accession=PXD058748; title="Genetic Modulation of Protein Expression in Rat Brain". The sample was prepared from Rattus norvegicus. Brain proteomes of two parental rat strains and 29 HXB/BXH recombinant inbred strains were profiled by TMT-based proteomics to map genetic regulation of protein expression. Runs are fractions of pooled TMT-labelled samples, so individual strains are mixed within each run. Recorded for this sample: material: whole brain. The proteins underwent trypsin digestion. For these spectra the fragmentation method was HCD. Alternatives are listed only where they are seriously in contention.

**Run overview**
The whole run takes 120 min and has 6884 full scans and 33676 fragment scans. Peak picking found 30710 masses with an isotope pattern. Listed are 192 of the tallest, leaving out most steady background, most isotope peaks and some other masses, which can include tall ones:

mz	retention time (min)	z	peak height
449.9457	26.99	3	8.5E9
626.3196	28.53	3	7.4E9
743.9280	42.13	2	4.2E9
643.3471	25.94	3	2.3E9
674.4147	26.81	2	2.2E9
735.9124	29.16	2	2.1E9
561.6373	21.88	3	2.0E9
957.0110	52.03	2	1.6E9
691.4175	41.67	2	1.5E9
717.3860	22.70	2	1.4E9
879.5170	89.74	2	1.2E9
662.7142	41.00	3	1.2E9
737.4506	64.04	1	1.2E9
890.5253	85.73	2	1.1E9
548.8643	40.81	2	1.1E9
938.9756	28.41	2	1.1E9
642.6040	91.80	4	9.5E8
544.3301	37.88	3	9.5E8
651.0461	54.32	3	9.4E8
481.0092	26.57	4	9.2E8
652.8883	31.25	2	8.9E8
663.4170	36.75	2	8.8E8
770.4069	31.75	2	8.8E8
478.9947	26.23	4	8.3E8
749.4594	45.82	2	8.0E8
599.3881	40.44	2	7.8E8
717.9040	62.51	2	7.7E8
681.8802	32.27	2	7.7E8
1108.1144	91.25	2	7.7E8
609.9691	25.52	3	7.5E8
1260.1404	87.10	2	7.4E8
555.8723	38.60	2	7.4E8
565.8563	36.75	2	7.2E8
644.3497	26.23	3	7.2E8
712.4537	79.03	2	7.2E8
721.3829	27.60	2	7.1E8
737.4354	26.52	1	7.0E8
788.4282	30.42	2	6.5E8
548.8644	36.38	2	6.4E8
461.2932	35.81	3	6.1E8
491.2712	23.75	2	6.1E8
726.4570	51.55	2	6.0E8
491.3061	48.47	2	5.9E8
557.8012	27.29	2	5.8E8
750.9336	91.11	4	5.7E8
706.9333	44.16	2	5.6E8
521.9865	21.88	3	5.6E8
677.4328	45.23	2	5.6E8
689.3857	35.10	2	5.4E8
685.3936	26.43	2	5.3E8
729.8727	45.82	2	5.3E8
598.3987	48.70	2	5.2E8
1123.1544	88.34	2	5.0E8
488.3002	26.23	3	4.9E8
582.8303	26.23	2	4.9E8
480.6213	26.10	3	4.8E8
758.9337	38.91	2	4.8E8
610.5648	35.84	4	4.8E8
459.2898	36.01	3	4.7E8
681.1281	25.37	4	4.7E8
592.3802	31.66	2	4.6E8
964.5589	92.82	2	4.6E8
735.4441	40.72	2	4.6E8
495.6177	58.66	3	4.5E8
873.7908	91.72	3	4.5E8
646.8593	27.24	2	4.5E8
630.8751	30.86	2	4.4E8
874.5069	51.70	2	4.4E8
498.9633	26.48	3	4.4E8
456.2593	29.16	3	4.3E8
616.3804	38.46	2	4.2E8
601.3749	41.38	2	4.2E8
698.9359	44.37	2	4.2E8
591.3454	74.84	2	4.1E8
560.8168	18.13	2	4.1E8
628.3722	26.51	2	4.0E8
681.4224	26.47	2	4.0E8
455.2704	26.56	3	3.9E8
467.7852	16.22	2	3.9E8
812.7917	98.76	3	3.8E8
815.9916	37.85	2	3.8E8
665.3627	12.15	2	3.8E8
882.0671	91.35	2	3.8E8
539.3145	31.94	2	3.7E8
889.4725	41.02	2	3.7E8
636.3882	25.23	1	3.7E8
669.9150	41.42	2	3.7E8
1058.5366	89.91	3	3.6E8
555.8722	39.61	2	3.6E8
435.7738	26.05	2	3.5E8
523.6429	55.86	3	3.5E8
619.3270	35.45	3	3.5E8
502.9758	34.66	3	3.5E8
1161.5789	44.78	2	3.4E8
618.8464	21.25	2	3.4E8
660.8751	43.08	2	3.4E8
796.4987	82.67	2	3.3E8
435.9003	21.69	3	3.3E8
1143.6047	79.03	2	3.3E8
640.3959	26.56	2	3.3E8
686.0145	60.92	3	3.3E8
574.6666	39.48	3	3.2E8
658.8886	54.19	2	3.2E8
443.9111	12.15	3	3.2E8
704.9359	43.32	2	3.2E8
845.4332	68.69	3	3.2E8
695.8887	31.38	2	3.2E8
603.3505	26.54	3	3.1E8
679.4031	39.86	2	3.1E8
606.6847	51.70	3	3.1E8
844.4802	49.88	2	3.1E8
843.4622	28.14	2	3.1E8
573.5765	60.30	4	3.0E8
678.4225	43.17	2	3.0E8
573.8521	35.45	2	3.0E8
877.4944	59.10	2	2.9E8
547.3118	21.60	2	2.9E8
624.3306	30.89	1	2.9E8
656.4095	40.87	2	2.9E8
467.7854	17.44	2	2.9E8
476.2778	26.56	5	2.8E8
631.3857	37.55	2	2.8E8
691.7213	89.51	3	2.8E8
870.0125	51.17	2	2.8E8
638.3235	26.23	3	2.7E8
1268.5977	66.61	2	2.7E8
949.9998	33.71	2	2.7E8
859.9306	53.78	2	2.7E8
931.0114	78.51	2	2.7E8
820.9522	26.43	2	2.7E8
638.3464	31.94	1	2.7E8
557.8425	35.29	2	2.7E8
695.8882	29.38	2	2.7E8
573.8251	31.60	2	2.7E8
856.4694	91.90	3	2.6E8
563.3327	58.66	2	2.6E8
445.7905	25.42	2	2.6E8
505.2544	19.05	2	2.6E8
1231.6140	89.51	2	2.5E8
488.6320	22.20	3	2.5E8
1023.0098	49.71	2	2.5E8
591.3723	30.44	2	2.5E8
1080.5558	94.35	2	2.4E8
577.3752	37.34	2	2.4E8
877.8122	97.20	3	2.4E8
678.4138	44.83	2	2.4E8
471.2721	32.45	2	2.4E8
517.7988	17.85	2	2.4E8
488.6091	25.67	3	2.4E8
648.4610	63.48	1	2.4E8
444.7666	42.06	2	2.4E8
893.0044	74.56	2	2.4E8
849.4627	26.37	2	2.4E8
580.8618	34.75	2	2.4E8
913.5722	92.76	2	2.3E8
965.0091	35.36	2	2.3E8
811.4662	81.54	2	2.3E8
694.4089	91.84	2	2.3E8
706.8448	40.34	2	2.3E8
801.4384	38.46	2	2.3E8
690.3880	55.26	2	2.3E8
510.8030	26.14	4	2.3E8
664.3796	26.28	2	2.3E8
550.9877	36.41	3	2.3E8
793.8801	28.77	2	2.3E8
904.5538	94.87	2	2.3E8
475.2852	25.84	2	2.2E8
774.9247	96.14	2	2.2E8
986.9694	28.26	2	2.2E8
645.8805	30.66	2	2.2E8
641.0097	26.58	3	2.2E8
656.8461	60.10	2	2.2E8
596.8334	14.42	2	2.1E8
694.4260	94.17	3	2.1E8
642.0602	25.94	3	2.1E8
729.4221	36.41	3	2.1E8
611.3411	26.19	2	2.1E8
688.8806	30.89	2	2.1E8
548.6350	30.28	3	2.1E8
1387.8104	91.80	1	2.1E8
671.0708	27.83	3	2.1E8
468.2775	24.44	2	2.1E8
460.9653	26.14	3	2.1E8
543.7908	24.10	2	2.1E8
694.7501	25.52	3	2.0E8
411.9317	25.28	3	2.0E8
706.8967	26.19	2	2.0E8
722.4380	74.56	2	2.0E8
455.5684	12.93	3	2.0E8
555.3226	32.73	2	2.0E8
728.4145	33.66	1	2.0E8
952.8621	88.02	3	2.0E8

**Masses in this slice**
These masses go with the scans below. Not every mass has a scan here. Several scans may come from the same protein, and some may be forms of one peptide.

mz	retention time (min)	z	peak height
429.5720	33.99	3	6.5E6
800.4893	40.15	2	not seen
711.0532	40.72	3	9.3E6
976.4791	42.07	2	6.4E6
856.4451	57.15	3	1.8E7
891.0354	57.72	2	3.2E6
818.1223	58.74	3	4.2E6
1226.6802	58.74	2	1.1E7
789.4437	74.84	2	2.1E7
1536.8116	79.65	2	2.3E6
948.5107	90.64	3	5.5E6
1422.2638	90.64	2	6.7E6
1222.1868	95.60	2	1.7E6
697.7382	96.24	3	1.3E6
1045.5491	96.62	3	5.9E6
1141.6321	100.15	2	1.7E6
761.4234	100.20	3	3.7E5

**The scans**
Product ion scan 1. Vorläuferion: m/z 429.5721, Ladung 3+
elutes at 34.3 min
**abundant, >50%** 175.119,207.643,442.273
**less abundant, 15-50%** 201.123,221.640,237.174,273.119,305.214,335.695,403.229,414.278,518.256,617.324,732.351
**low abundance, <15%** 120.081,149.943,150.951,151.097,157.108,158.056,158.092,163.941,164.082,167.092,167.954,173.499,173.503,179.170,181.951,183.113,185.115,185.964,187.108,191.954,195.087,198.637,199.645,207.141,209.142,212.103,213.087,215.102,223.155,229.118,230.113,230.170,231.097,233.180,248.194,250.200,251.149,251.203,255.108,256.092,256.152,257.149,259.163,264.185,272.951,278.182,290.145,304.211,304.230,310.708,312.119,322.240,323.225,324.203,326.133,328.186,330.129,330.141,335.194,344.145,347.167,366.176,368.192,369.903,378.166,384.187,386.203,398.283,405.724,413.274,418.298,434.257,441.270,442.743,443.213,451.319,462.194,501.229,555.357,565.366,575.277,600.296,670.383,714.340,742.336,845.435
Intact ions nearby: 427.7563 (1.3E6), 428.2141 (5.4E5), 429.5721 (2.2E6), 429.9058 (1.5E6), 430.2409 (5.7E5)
Fragment ions: {"157.11": "y1-H2O", "158.09": "y1-NH3", "175.12": "y1", "187.11": "internal DV-CO", "201.12": "internal LD-CO", "215.10": "internal DV", "221.64": "b1++", "229.12": "internal LD", "273.12": "y2-NH3", "278.18": "b2++", "290.15": "y2", "305.21": "whole tag", "328.19": "internal LDV", "330.13": "internal DVD", "335.70": "b3++", "344.15": "internal DLD", "386.20": "y3-NH3", "403.23": "y3", "414.28": "a1", "442.27": "b1", "442.74": "b5++", "443.21": "internal LDVD", "501.23": "y4-NH3", "518.26": "y4", "555.36": "b2", "600.30": "y5-NH3", "617.32": "y5", "670.38": "b3", "714.34": "y6-H2O", "732.35": "y6", "845.44": "y7"}
Best hit: (tmtpro)-HLDVDLDR [0.99]

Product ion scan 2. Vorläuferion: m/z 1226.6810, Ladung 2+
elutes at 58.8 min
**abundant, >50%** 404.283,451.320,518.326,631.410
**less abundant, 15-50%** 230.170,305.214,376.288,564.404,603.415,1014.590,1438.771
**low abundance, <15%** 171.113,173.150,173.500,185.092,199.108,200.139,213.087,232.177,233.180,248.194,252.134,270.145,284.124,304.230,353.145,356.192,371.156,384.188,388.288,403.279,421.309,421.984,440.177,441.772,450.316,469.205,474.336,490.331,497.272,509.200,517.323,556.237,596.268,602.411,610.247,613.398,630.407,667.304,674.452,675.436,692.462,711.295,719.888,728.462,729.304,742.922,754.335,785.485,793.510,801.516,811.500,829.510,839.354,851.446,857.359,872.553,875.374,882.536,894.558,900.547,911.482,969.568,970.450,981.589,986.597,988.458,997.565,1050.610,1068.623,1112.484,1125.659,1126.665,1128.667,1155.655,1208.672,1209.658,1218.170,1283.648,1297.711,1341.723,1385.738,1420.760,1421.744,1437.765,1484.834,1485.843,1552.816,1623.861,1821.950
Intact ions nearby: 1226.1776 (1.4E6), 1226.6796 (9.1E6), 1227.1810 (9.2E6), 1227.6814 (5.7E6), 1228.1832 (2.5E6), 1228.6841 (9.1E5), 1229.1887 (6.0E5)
Fragment ions: {"171.11": "internal PT-CO", "185.09": "internal PD-CO", "199.11": "internal PT", "213.09": "internal PD", "252.13": "internal PTA-H2O", "270.15": "internal PTA", "284.12": "internal PDA", "305.21": "whole tag", "371.16": "internal PDAS", "376.29": "a1", "384.19": "internal PTAN", "404.28": "b1", "451.32": "y1", "490.33": "a2", "518.33": "b2", "564.40": "y2", "596.27": "internal PTANPD", "603.42": "a3", "613.40": "b3-H2O", "631.41": "b3", "674.45": "y3-H2O", "675.44": "y3-NH3", "692.46": "y3", "719.89": "y11++", "728.46": "b4", "793.51": "y4", "801.52": "a5", "811.50": "b5-H2O", "829.51": "b5", "872.55": "a6", "882.54": "b6-H2O", "894.56": "y5", "900.55": "b6", "911.48": "y15++", "981.59": "y6", "986.60": "a7", "997.57": "b7-NH3", "1014.59": "b7", "1050.61": "y7-H2O", "1068.62": "y7", "1155.66": "y8", "1218.17": "p-NH3++", "1297.71": "b10", "1341.72": "y10", "1420.76": "y11-H2O", "1421.74": "y11-NH3", "1438.77": "y11", "1552.82": "y12", "1623.86": "y13", "1821.95": "y15"}
Best hit: (tmtpro)-VNLPTANPDASSSTTQIK(tmtpro) [0.99]

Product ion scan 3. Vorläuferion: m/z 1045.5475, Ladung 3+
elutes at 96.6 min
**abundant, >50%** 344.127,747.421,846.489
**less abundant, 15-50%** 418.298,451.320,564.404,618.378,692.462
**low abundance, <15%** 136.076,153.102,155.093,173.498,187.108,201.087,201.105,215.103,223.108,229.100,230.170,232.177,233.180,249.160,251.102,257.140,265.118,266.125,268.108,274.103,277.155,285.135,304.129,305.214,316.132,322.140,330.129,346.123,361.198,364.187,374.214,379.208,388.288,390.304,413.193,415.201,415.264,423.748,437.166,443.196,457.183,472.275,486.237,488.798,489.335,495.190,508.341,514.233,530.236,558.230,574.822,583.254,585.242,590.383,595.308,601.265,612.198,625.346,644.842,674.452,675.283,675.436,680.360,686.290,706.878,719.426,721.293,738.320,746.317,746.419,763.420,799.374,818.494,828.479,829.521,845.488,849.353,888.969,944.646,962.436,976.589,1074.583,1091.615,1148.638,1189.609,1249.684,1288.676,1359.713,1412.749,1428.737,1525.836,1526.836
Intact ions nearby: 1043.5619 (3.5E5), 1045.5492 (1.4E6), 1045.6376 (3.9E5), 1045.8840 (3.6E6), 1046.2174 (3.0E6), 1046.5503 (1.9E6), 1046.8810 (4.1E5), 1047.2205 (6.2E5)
Fragment ions: {"136.08": "Imm-Y", "187.11": "internal DV-CO", "201.09": "internal AE", "201.11": "internal PM-CO", "215.10": "internal DV", "223.11": "internal SY-CO", "229.10": "internal PM", "249.16": "internal YL-CO", "251.10": "internal SY", "257.14": "internal FH-CO", "265.12": "internal YT", "266.13": "internal HQ", "274.10": "internal TGD", "277.16": "internal YL", "285.14": "internal FH", "304.13": "internal ASY-H2O", "305.21": "whole tag", "322.14": "internal ASY", "330.13": "internal AEE", "344.13": "internal PMD", "364.19": "internal SYL", "379.21": "internal HQL", "390.30": "a1", "413.19": "internal FHQ", "415.26": "y4++", "418.30": "b1", "437.17": "internal YTGD", "443.20": "internal VPMD", "451.32": "y1", "457.18": "internal GDFH", "488.80": "y5++", "489.34": "b2", "514.23": "internal PMDVA", "564.40": "y2", "574.82": "y7++", "590.38": "a3", "601.27": "internal PMDVAS", "618.38": "b3", "625.35": "y8++", "674.45": "y3-H2O", "675.44": "y3-NH3", "692.46": "y3", "706.88": "y9++", "719.43": "a4", "747.42": "b4", "763.42": "y10++", "818.49": "a5", "828.48": "b5-H2O", "829.52": "y4", "846.49": "b5", "976.59": "y5", "1074.58": "b7", "1091.62": "y6", "1148.64": "y7", "1189.61": "b8", "1249.68": "y8", "1288.68": "b9", "1359.71": "b10", "1412.75": "y9", "1428.74": "b11-H2O", "1525.84": "y10", "1526.84": "y10 isotope"}
Best hit: (tmtpro)-LAEEVPMDVASYLYTGDFHQLK(tmtpro) [0.99]

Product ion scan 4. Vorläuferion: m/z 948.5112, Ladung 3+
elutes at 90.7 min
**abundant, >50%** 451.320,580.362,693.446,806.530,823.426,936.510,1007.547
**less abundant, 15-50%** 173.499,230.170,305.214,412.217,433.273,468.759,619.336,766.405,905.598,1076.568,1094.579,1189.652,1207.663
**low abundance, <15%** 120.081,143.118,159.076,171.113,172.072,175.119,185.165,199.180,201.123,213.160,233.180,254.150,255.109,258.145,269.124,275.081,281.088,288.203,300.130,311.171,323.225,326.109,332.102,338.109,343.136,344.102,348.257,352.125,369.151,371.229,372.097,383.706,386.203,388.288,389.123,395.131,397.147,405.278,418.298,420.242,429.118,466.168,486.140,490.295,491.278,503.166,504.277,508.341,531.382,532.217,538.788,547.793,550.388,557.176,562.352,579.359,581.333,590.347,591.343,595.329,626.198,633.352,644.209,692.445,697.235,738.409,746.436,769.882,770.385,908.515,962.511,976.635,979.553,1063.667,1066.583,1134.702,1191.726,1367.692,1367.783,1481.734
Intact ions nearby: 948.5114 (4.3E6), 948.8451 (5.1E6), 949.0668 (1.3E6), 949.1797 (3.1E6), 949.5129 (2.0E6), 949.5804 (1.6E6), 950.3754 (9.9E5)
Fragment ions: {"120.08": "Imm-F", "143.12": "internal GL-CO", "159.08": "internal AS", "171.11": "internal GL", "172.07": "internal NG", "185.17": "internal VL-CO", "201.12": "internal SI", "213.16": "internal VL", "258.15": "internal SAV", "275.08": "internal C(cam)N", "305.21": "whole tag", "332.10": "internal C(cam)NG", "371.23": "internal SAVL", "389.12": "internal C(cam)NGG", "405.28": "a1", "433.27": "b1", "451.32": "y1", "490.30": "b2", "562.35": "y2-H2O", "580.36": "y2", "591.34": "a3", "619.34": "b3", "693.45": "y3", "738.41": "a4", "766.41": "b4", "806.53": "y4", "823.43": "b5", "905.60": "y5", "908.52": "a6", "936.51": "b6", "976.64": "y6", "979.55": "a7", "1007.55": "b7", "1063.67": "y7", "1066.58": "a8", "1076.57": "b8-H2O", "1094.58": "b8", "1134.70": "y8", "1189.65": "b9-H2O", "1191.73": "y9", "1207.66": "b9", "1367.69": "b10", "1481.73": "b11"}
Best hit: (tmtpro)-QGEFGLASIC(cam)NGGGGASAVLIEK(tmtpro) [0.99]

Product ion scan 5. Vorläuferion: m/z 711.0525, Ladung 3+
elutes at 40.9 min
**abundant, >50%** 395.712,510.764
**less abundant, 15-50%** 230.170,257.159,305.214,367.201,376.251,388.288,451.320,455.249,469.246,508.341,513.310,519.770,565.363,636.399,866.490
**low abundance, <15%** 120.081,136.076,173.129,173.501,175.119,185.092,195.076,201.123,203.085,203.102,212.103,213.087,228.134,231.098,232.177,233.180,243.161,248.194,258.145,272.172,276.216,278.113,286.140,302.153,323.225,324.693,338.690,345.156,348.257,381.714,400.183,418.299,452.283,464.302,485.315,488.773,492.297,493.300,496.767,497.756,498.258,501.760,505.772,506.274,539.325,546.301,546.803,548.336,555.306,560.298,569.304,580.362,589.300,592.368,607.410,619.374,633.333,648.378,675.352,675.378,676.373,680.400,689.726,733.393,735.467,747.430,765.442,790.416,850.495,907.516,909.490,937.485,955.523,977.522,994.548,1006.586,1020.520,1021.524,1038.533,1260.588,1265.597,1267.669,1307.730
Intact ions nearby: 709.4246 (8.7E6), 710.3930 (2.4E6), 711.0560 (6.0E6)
Fragment ions: {"120.08": "Imm-F", "136.08": "Imm-Y", "173.13": "internal TV-CO", "201.12": "internal TV", "203.10": "internal TE-CO", "213.09": "internal TE-H2O", "228.13": "internal VQ", "231.10": "internal TE", "257.16": "b2++", "278.11": "internal YGG", "305.21": "whole tag", "338.69": "b3++", "348.26": "a1", "367.20": "b4++", "376.25": "b1", "395.71": "b5++", "451.32": "y1", "469.25": "b6++", "485.32": "a2", "488.77": "y6-H2O++", "510.76": "b7-H2O++", "513.31": "b2", "519.77": "b7++", "548.34": "y2-NH3", "560.30": "b8-H2O++", "565.36": "y2", "569.30": "b8++", "619.37": "y3-NH3", "633.33": "b9++", "636.40": "y3", "648.38": "a3", "676.37": "b3", "733.39": "b4", "747.43": "y4-H2O", "765.44": "y4", "790.42": "b5", "866.49": "y5", "909.49": "a6", "937.49": "b6", "977.52": "y6-NH3", "994.55": "y6", "1020.52": "b7-H2O", "1021.52": "b7-H2O isotope", "1038.53": "b7"}
Best hit: (tmtpro)-AHYGGFTVQTEANK(tmtpro) [0.99]

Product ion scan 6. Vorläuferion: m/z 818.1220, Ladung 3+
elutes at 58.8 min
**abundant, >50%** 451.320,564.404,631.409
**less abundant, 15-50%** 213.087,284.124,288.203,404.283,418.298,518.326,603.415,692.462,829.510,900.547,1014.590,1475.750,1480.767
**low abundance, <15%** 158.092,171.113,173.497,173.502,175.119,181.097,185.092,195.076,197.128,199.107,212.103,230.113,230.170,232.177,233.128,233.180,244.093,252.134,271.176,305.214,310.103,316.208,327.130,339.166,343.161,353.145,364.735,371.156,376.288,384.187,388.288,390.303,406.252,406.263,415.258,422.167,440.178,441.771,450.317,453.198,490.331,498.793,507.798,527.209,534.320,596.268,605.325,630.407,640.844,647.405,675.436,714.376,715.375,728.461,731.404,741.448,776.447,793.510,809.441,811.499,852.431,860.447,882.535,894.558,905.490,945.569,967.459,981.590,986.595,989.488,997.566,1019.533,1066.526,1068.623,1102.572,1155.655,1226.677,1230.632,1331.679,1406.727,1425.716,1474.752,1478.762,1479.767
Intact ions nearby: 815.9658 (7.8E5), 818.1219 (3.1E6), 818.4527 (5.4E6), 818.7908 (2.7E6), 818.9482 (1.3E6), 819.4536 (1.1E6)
The same neutral mass as scan 2, at another charge and at about the same time. The peaks in common include that scan's y1, y2, y3, y4, y5, y6, y7 and y8.
Fragment ions: {"171.11": "internal PT-CO", "181.10": "internal PT-H2O", "185.09": "internal PD-CO", "199.11": "internal PT", "212.10": "internal NP", "213.09": "internal PD", "230.11": "internal TQ", "284.12": "internal PDA", "305.21": "whole tag", "327.13": "internal NPD", "371.16": "internal PDAS", "376.29": "a1", "384.19": "internal PTAN", "404.28": "b1", "451.32": "y1", "490.33": "a2", "518.33": "b2", "564.40": "y2", "596.27": "internal PTANPD", "603.42": "a3", "631.41": "b3", "675.44": "y3-NH3", "692.46": "y3", "728.46": "b4", "793.51": "y4", "811.50": "b5-H2O", "829.51": "b5", "882.54": "b6-H2O", "894.56": "y5", "900.55": "b6", "981.59": "y6", "986.60": "a7", "997.57": "b7-NH3", "1014.59": "b7", "1068.62": "y7", "1155.66": "y8", "1226.68": "b9"}
Best hit: (tmtpro)-VNLPTANPDASSSTTQIK(tmtpro) [0.99]
Likely also present: (tmtpro)-TQLEENISELR/2 at m/z 818.45, with y1 175.12, y2 288.20, b2 534.32, b3 647.41, y6 731.40, b4 776.45, y7 860.45, b5 905.49, y8 989.49, b6 1019.53, y9 1102.57, y10 1230.63

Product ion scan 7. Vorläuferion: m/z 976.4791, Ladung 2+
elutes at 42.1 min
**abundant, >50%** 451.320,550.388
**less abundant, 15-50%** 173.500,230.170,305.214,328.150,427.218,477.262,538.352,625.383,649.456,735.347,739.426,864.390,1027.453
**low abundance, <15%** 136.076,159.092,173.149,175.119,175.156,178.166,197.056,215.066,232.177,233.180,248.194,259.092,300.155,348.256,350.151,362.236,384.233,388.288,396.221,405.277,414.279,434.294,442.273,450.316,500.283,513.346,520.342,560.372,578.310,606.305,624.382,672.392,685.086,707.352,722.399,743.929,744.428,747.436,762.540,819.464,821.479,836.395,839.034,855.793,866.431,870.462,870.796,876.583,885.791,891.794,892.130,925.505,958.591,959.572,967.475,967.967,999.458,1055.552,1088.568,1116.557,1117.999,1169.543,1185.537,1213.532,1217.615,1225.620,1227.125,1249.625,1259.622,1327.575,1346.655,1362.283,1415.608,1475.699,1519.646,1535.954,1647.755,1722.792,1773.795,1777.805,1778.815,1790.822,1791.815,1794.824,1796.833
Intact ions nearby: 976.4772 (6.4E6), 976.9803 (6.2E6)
Fragment ions: {"136.08": "Imm-Y", "159.09": "Imm-W", "259.09": "internal EE", "305.21": "whole tag", "350.15": "internal YW", "362.24": "b1", "434.29": "y1-NH3", "451.32": "y1", "477.26": "b2", "520.34": "y2-H2O", "538.35": "y2", "578.31": "a3", "606.31": "b3", "625.38": "y3", "707.35": "a4", "722.40": "y4-NH3", "735.35": "b4", "739.43": "y4", "836.40": "a5", "864.39": "b5", "925.51": "y5", "967.48": "p-H2O++", "967.97": "p-NH3++", "999.46": "a6", "1027.45": "b6", "1088.57": "y6", "1185.54": "a7", "1213.53": "b7", "1217.62": "y7", "1327.58": "b8", "1346.66": "y8", "1475.70": "y9"}
Best hit: (tmtpro)-GDEEEYWNSSK(tmtpro) [0.99]

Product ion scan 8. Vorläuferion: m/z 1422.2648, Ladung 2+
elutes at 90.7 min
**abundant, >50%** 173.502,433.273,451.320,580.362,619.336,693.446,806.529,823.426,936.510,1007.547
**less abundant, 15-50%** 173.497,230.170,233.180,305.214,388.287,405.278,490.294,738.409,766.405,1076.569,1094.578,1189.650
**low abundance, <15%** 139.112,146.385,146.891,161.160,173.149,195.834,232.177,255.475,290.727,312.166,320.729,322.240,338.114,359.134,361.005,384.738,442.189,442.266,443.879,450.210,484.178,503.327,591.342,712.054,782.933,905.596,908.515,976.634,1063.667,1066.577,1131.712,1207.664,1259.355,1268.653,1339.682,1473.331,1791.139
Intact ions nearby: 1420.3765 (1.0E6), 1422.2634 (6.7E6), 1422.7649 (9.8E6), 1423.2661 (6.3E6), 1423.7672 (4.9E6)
The same neutral mass as scan 4, at another charge and at about the same time. Recurring here: scan 4's b9, y1, y2, y3, y4, y5, y6 and y7.
Fragment ions: {"305.21": "whole tag", "405.28": "a1", "433.27": "b1", "451.32": "y1", "490.29": "b2", "580.36": "y2", "591.34": "a3", "619.34": "b3", "693.45": "y3", "738.41": "a4", "766.41": "b4", "806.53": "y4", "823.43": "b5", "905.60": "y5", "908.52": "a6", "936.51": "b6", "976.63": "y6", "1007.55": "b7", "1063.67": "y7", "1066.58": "a8", "1076.57": "b8-H2O", "1094.58": "b8", "1189.65": "b9-H2O", "1207.66": "b9"}
Best hit: (tmtpro)-QGEFGLASIC(cam)NGGGGASAVLIEK(tmtpro) [0.99]

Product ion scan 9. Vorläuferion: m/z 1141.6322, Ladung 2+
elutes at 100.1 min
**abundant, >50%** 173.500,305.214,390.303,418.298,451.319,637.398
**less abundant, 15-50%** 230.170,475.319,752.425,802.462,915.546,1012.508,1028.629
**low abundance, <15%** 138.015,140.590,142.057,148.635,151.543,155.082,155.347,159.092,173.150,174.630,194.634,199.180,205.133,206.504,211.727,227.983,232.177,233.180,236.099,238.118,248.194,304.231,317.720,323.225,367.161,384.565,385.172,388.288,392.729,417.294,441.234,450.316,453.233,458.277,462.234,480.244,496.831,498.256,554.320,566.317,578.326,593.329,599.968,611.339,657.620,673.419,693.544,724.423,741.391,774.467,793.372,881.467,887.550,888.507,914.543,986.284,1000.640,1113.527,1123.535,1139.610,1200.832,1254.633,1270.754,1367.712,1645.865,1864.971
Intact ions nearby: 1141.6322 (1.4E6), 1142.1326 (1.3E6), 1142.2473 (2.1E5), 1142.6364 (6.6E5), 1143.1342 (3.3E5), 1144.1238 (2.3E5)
Fragment ions: {"155.08": "internal GP", "159.09": "Imm-W", "305.21": "whole tag", "385.17": "internal GPTE", "390.30": "a1", "418.30": "b1", "441.23": "internal PTEL", "451.32": "y1", "475.32": "b2", "554.32": "internal PTELL", "637.40": "y2", "673.42": "b4", "752.43": "y3", "774.47": "a5", "802.46": "b5", "881.47": "y4", "887.55": "a6", "915.55": "b6", "1000.64": "a7", "1012.51": "y5", "1028.63": "b7", "1123.54": "y6-H2O", "1254.63": "y7", "1270.75": "b9", "1367.71": "y8", "1645.87": "b12", "1864.97": "y13"}
Best hit: (tmtpro)-IGPTELLIEMEDWK(tmtpro) [0.99]

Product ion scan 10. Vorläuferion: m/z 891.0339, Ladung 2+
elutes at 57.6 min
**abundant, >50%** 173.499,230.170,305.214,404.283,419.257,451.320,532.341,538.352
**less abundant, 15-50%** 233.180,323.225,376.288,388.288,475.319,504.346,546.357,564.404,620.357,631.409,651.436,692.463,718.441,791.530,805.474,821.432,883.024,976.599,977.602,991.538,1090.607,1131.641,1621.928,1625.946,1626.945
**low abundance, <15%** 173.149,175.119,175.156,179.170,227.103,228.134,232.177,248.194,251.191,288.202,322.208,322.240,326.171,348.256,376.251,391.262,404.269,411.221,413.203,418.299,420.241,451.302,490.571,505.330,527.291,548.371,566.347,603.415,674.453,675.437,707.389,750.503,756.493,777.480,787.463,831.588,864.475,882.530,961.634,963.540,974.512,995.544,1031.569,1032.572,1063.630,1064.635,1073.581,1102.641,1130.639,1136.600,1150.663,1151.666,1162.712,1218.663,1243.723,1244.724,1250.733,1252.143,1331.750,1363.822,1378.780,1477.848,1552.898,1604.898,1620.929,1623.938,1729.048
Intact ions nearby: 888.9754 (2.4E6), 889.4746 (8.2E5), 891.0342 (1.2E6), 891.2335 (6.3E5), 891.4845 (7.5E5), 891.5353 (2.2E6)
Fragment ions: {"305.21": "whole tag", "326.17": "internal PEV", "391.26": "a1", "413.20": "internal SPEV", "419.26": "b1", "451.32": "y1", "504.35": "a2", "532.34": "b2", "538.35": "y2", "603.42": "a3", "631.41": "b3", "651.44": "y3", "718.44": "b4", "750.50": "y4", "777.48": "a5", "787.46": "b5-H2O", "805.47": "b5", "882.53": "p-NH3++", "883.02": "p-NH3++ isotope", "976.60": "y6", "1031.57": "b7", "1063.63": "y7", "1102.64": "a8", "1130.64": "b8", "1150.66": "y8", "1151.67": "y8 isotope", "1243.72": "b9"}
Best hit: (tmtpro)-NIVSSPEVISK(tmtpro) [0.99]

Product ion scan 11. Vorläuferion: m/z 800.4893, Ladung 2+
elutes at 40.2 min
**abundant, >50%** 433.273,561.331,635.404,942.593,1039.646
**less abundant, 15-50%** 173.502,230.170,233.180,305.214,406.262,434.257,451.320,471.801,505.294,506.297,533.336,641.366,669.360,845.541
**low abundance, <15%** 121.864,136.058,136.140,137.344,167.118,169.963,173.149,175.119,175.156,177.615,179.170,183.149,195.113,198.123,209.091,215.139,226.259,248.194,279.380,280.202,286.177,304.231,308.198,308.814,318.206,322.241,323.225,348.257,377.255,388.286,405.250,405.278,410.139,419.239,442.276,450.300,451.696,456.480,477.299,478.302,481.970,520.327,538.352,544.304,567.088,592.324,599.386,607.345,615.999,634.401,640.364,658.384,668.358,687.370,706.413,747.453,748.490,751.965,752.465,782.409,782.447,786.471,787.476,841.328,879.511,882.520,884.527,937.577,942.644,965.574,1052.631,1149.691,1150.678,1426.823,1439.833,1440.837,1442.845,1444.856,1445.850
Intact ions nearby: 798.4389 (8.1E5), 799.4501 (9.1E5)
Fragment ions: {"167.12": "internal PP-CO", "195.11": "internal PP", "305.21": "whole tag", "308.20": "internal PPL", "405.25": "internal PPPL", "405.28": "a1", "433.27": "b1", "451.32": "y1", "471.80": "y6++", "520.33": "y7++", "533.34": "a2", "538.35": "y2", "544.30": "b2-NH3", "561.33": "b2", "635.40": "y3", "658.38": "b3", "748.49": "y4", "845.54": "y5", "937.58": "a6", "942.59": "y6", "965.57": "b6", "1039.65": "y7", "1149.69": "y8-H2O", "1150.68": "y8-NH3"}
Best hit: (tmtpro)-QQPPPLPSK(tmtpro) [0.99]

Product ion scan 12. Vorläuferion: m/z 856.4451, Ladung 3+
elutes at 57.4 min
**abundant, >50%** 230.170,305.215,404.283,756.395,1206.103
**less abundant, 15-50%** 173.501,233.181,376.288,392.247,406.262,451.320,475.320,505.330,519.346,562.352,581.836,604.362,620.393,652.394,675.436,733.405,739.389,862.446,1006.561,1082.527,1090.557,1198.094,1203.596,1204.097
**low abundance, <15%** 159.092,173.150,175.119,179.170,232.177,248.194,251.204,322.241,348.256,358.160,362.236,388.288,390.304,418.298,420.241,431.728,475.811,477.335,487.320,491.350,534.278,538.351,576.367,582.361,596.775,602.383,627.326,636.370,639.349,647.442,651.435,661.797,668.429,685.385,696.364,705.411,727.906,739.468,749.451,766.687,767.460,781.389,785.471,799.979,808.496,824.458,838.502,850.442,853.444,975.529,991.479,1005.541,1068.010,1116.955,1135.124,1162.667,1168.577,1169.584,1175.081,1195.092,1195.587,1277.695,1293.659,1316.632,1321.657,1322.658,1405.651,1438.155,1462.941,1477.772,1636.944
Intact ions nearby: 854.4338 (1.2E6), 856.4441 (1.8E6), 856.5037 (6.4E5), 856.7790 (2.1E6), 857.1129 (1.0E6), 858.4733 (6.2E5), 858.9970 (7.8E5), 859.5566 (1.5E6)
Fragment ions: {"159.09": "Imm-W", "305.22": "whole tag", "358.16": "internal ELD", "376.29": "a1", "404.28": "b1", "451.32": "y1", "475.32": "b2", "538.35": "y2", "576.37": "a3", "581.84": "y7++", "604.36": "b3", "639.35": "y8++", "652.39": "y3", "705.41": "a4", "733.41": "b4", "739.39": "y10++", "781.39": "b11++", "850.44": "p-H2O+++", "853.44": "y12++", "862.45": "b5", "975.53": "b6", "1006.56": "y6", "1082.53": "y16++", "1090.56": "b7", "1162.67": "y7", "1277.70": "y8", "1477.77": "y10"}
Best hit: (tmtpro)-VAEEELDAEDRPAWNSK(tmtpro) [0.99]

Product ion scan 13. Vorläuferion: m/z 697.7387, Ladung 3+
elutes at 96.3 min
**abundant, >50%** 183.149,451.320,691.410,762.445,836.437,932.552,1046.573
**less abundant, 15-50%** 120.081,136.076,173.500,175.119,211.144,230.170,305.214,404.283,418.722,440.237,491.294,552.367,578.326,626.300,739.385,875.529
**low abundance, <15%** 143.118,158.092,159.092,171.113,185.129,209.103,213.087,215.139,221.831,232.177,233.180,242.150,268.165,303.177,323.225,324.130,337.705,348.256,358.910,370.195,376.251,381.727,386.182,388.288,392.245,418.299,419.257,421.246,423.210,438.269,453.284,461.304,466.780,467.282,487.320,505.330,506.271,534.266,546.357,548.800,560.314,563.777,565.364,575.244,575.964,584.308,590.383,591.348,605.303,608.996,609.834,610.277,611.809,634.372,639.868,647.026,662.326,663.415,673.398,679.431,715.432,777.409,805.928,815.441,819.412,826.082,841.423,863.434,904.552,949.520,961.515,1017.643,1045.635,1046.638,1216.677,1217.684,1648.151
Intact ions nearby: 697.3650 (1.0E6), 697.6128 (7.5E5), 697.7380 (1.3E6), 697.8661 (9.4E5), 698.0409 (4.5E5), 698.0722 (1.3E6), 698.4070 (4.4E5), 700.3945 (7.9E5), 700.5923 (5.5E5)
Fragment ions: {"143.12": "internal LG-CO", "158.09": "y1-NH3", "159.09": "Imm-W", "171.11": "internal LG", "175.12": "y1", "183.15": "internal LP-CO", "185.13": "internal LA", "209.10": "internal HA", "211.14": "internal LP", "242.15": "internal ALG", "268.17": "internal GLP", "303.18": "y3", "305.21": "whole tag", "324.13": "internal GEH", "370.20": "y7++", "418.72": "y8++", "423.21": "y4-NH3", "440.24": "y4", "491.29": "b1", "534.27": "internal PLGEH", "560.31": "b2-H2O", "578.33": "b2", "605.30": "internal PLGEHA", "626.30": "y6", "663.42": "a3", "673.40": "b3-H2O", "691.41": "b3", "739.39": "y7", "762.45": "b4", "819.41": "y8-NH3", "836.44": "y8", "875.53": "b5", "904.55": "a6", "932.55": "b6", "949.52": "y9", "1017.64": "a7", "1045.64": "b7", "1046.57": "y10", "1046.64": "b7 isotope", "1216.68": "y12"}
Best hit: (tmtpro)-WSLALGLPLPLGEHAGR [0.99]

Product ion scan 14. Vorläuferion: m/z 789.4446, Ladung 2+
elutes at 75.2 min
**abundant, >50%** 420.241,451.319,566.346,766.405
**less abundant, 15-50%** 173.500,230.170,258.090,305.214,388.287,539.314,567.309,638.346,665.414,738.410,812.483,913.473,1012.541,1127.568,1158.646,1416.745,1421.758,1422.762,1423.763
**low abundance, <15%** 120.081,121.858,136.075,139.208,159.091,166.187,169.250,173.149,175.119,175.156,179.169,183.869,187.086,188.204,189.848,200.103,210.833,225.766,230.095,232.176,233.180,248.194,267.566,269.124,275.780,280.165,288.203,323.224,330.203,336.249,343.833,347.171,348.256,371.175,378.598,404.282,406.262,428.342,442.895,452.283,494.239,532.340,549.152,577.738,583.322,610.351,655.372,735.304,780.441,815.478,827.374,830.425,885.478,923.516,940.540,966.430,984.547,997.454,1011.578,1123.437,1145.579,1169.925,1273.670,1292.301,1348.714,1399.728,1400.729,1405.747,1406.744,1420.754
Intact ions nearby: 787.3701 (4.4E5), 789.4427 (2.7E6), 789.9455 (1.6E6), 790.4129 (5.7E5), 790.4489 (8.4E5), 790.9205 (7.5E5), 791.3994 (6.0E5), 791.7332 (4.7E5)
Fragment ions: {"120.08": "Imm-F", "305.21": "whole tag", "420.24": "b1", "451.32": "y1", "539.31": "a2", "566.35": "y2", "567.31": "b2", "610.35": "a3", "638.35": "b3", "780.44": "p-H2O++", "923.52": "y6-NH3", "940.54": "y6", "984.55": "a7", "1011.58": "y7", "1012.54": "b7", "1127.57": "b8", "1158.65": "y8"}
Best hit: (tmtpro)-DFAFVAGDK(tmtpro) [0.90]

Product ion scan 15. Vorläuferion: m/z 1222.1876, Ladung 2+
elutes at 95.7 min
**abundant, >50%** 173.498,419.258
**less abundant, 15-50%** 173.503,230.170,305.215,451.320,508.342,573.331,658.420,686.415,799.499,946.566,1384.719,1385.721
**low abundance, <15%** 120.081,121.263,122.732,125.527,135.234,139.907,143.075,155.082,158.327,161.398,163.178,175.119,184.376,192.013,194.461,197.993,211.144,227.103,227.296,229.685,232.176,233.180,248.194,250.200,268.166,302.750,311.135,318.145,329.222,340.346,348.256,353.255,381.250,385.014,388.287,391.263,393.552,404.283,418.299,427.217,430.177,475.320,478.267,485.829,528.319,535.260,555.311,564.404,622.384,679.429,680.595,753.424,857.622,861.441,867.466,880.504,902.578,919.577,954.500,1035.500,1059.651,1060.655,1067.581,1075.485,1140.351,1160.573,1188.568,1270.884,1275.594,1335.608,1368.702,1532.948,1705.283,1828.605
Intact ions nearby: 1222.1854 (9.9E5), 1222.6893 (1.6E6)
Fragment ions: {"120.08": "Imm-F", "155.08": "internal PG", "211.14": "internal IP", "268.17": "internal PGI", "305.22": "whole tag", "318.15": "internal PGY", "381.25": "internal PGII", "391.26": "a1", "419.26": "b1", "451.32": "y1", "508.34": "y2", "528.32": "internal PGIIF", "573.33": "b3", "622.38": "y3", "658.42": "a4", "686.42": "b4", "753.42": "y4", "799.50": "b5", "867.47": "y5", "946.57": "b6", "954.50": "y6", "1059.65": "b7", "1067.58": "y7", "1384.72": "y10", "1385.72": "y10 isotope"}
Best hit: (tmtpro)-NPGIIFIPGYLSNMNGK(tmtpro) [0.99]

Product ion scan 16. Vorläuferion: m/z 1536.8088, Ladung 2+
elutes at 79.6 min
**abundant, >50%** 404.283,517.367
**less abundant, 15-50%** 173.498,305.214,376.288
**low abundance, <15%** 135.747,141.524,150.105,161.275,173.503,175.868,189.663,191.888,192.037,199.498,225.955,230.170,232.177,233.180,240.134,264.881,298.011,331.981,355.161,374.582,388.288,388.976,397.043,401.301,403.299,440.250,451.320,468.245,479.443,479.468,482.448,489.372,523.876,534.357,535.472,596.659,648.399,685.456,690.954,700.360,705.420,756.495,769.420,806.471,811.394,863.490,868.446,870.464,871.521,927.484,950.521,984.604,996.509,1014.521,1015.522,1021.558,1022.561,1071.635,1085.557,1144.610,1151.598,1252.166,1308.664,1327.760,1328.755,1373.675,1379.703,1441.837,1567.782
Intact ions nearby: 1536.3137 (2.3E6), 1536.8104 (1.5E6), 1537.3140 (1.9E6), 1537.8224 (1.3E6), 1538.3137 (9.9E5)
Fragment ions: {"240.13": "internal PAA", "305.21": "whole tag", "355.16": "internal PAAD", "376.29": "a1", "404.28": "b1", "451.32": "y1", "468.25": "internal PAADL", "489.37": "a2", "517.37": "b2", "534.36": "y2-CH4SO", "648.40": "y3-CH4SO", "685.46": "b4", "705.42": "y4-CH4SO", "756.50": "b5", "769.42": "y4", "806.47": "y5-CH4SO", "863.49": "y6-CH4SO", "870.46": "y5", "871.52": "b6", "927.48": "y6", "950.52": "y7-CH4SO", "984.60": "b7", "996.51": "y7-H2O", "1014.52": "y7", "1015.52": "y7 isotope", "1021.56": "y8-CH4SO", "1022.56": "y8-CH4SO isotope", "1071.64": "b8", "1085.56": "y8", "1308.66": "y11-CH4SO", "1379.70": "y12-CH4SO", "1567.78": "y14-CH4SO"}
Best hit: (tmtpro)-VIPAADLSEQISTAGTEASGTGNM(ox)K(tmtpro) [0.95]

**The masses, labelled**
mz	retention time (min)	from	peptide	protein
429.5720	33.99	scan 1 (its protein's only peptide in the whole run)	(tmtpro)-HLDVDLDR	Arfgef2 (rests on one peptide)
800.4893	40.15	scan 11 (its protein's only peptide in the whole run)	(tmtpro)-QQPPPLPSK(tmtpro)	Dock1 (rests on one peptide)
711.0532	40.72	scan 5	(tmtpro)-AHYGGFTVQTEANK(tmtpro)	Fgb
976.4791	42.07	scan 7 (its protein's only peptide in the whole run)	(tmtpro)-GDEEEYWNSSK(tmtpro)	Vipas39 (rests on one peptide)
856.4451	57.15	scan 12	(tmtpro)-VAEEELDAEDRPAWNSK(tmtpro)	Slc6a17
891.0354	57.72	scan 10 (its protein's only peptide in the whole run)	(tmtpro)-NIVSSPEVISK(tmtpro)	Cul9 (rests on one peptide)
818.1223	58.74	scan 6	(tmtpro)-VNLPTANPDASSSTTQIK(tmtpro)	Gpr158
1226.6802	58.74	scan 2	(tmtpro)-VNLPTANPDASSSTTQIK(tmtpro)	Gpr158
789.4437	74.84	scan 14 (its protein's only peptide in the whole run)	(tmtpro)-DFAFVAGDK(tmtpro)	Apbb3 (rests on one peptide)
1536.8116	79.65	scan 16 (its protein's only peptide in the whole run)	(tmtpro)-VIPAADLSEQISTAGTEASGTGNM(ox)K(tmtpro)	Pygm (rests on one peptide)
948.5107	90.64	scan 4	(tmtpro)-QGEFGLASIC(cam)NGGGGASAVLIEK(tmtpro)	Acat1
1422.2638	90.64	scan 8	(tmtpro)-QGEFGLASIC(cam)NGGGGASAVLIEK(tmtpro)	Acat1
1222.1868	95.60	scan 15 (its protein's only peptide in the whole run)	(tmtpro)-NPGIIFIPGYLSNMNGK(tmtpro)	Abhd10 (rests on one peptide)
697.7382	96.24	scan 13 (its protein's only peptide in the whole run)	(tmtpro)-WSLALGLPLPLGEHAGR	Edc3 (rests on one peptide)
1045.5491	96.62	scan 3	(tmtpro)-LAEEVPMDVASYLYTGDFHQLK(tmtpro)	Gpr158
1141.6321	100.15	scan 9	(tmtpro)-IGPTELLIEMEDWK(tmtpro)	Fgb
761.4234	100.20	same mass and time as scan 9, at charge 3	(tmtpro)-IGPTELLIEMEDWK(tmtpro)	Fgb

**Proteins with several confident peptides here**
- Scans 2, 3 and 6: 2 peptides of Metabotropic glycine receptor (Gpr158, D4A6L0). These scans cover residues 74-95 and 977-994 of its 1202 residues.
- Scans 5 and 9: 2 peptides of Fibrinogen beta chain (Fgb, P14480). These scans cover residues 323-336 and 342-355 of its 479 residues.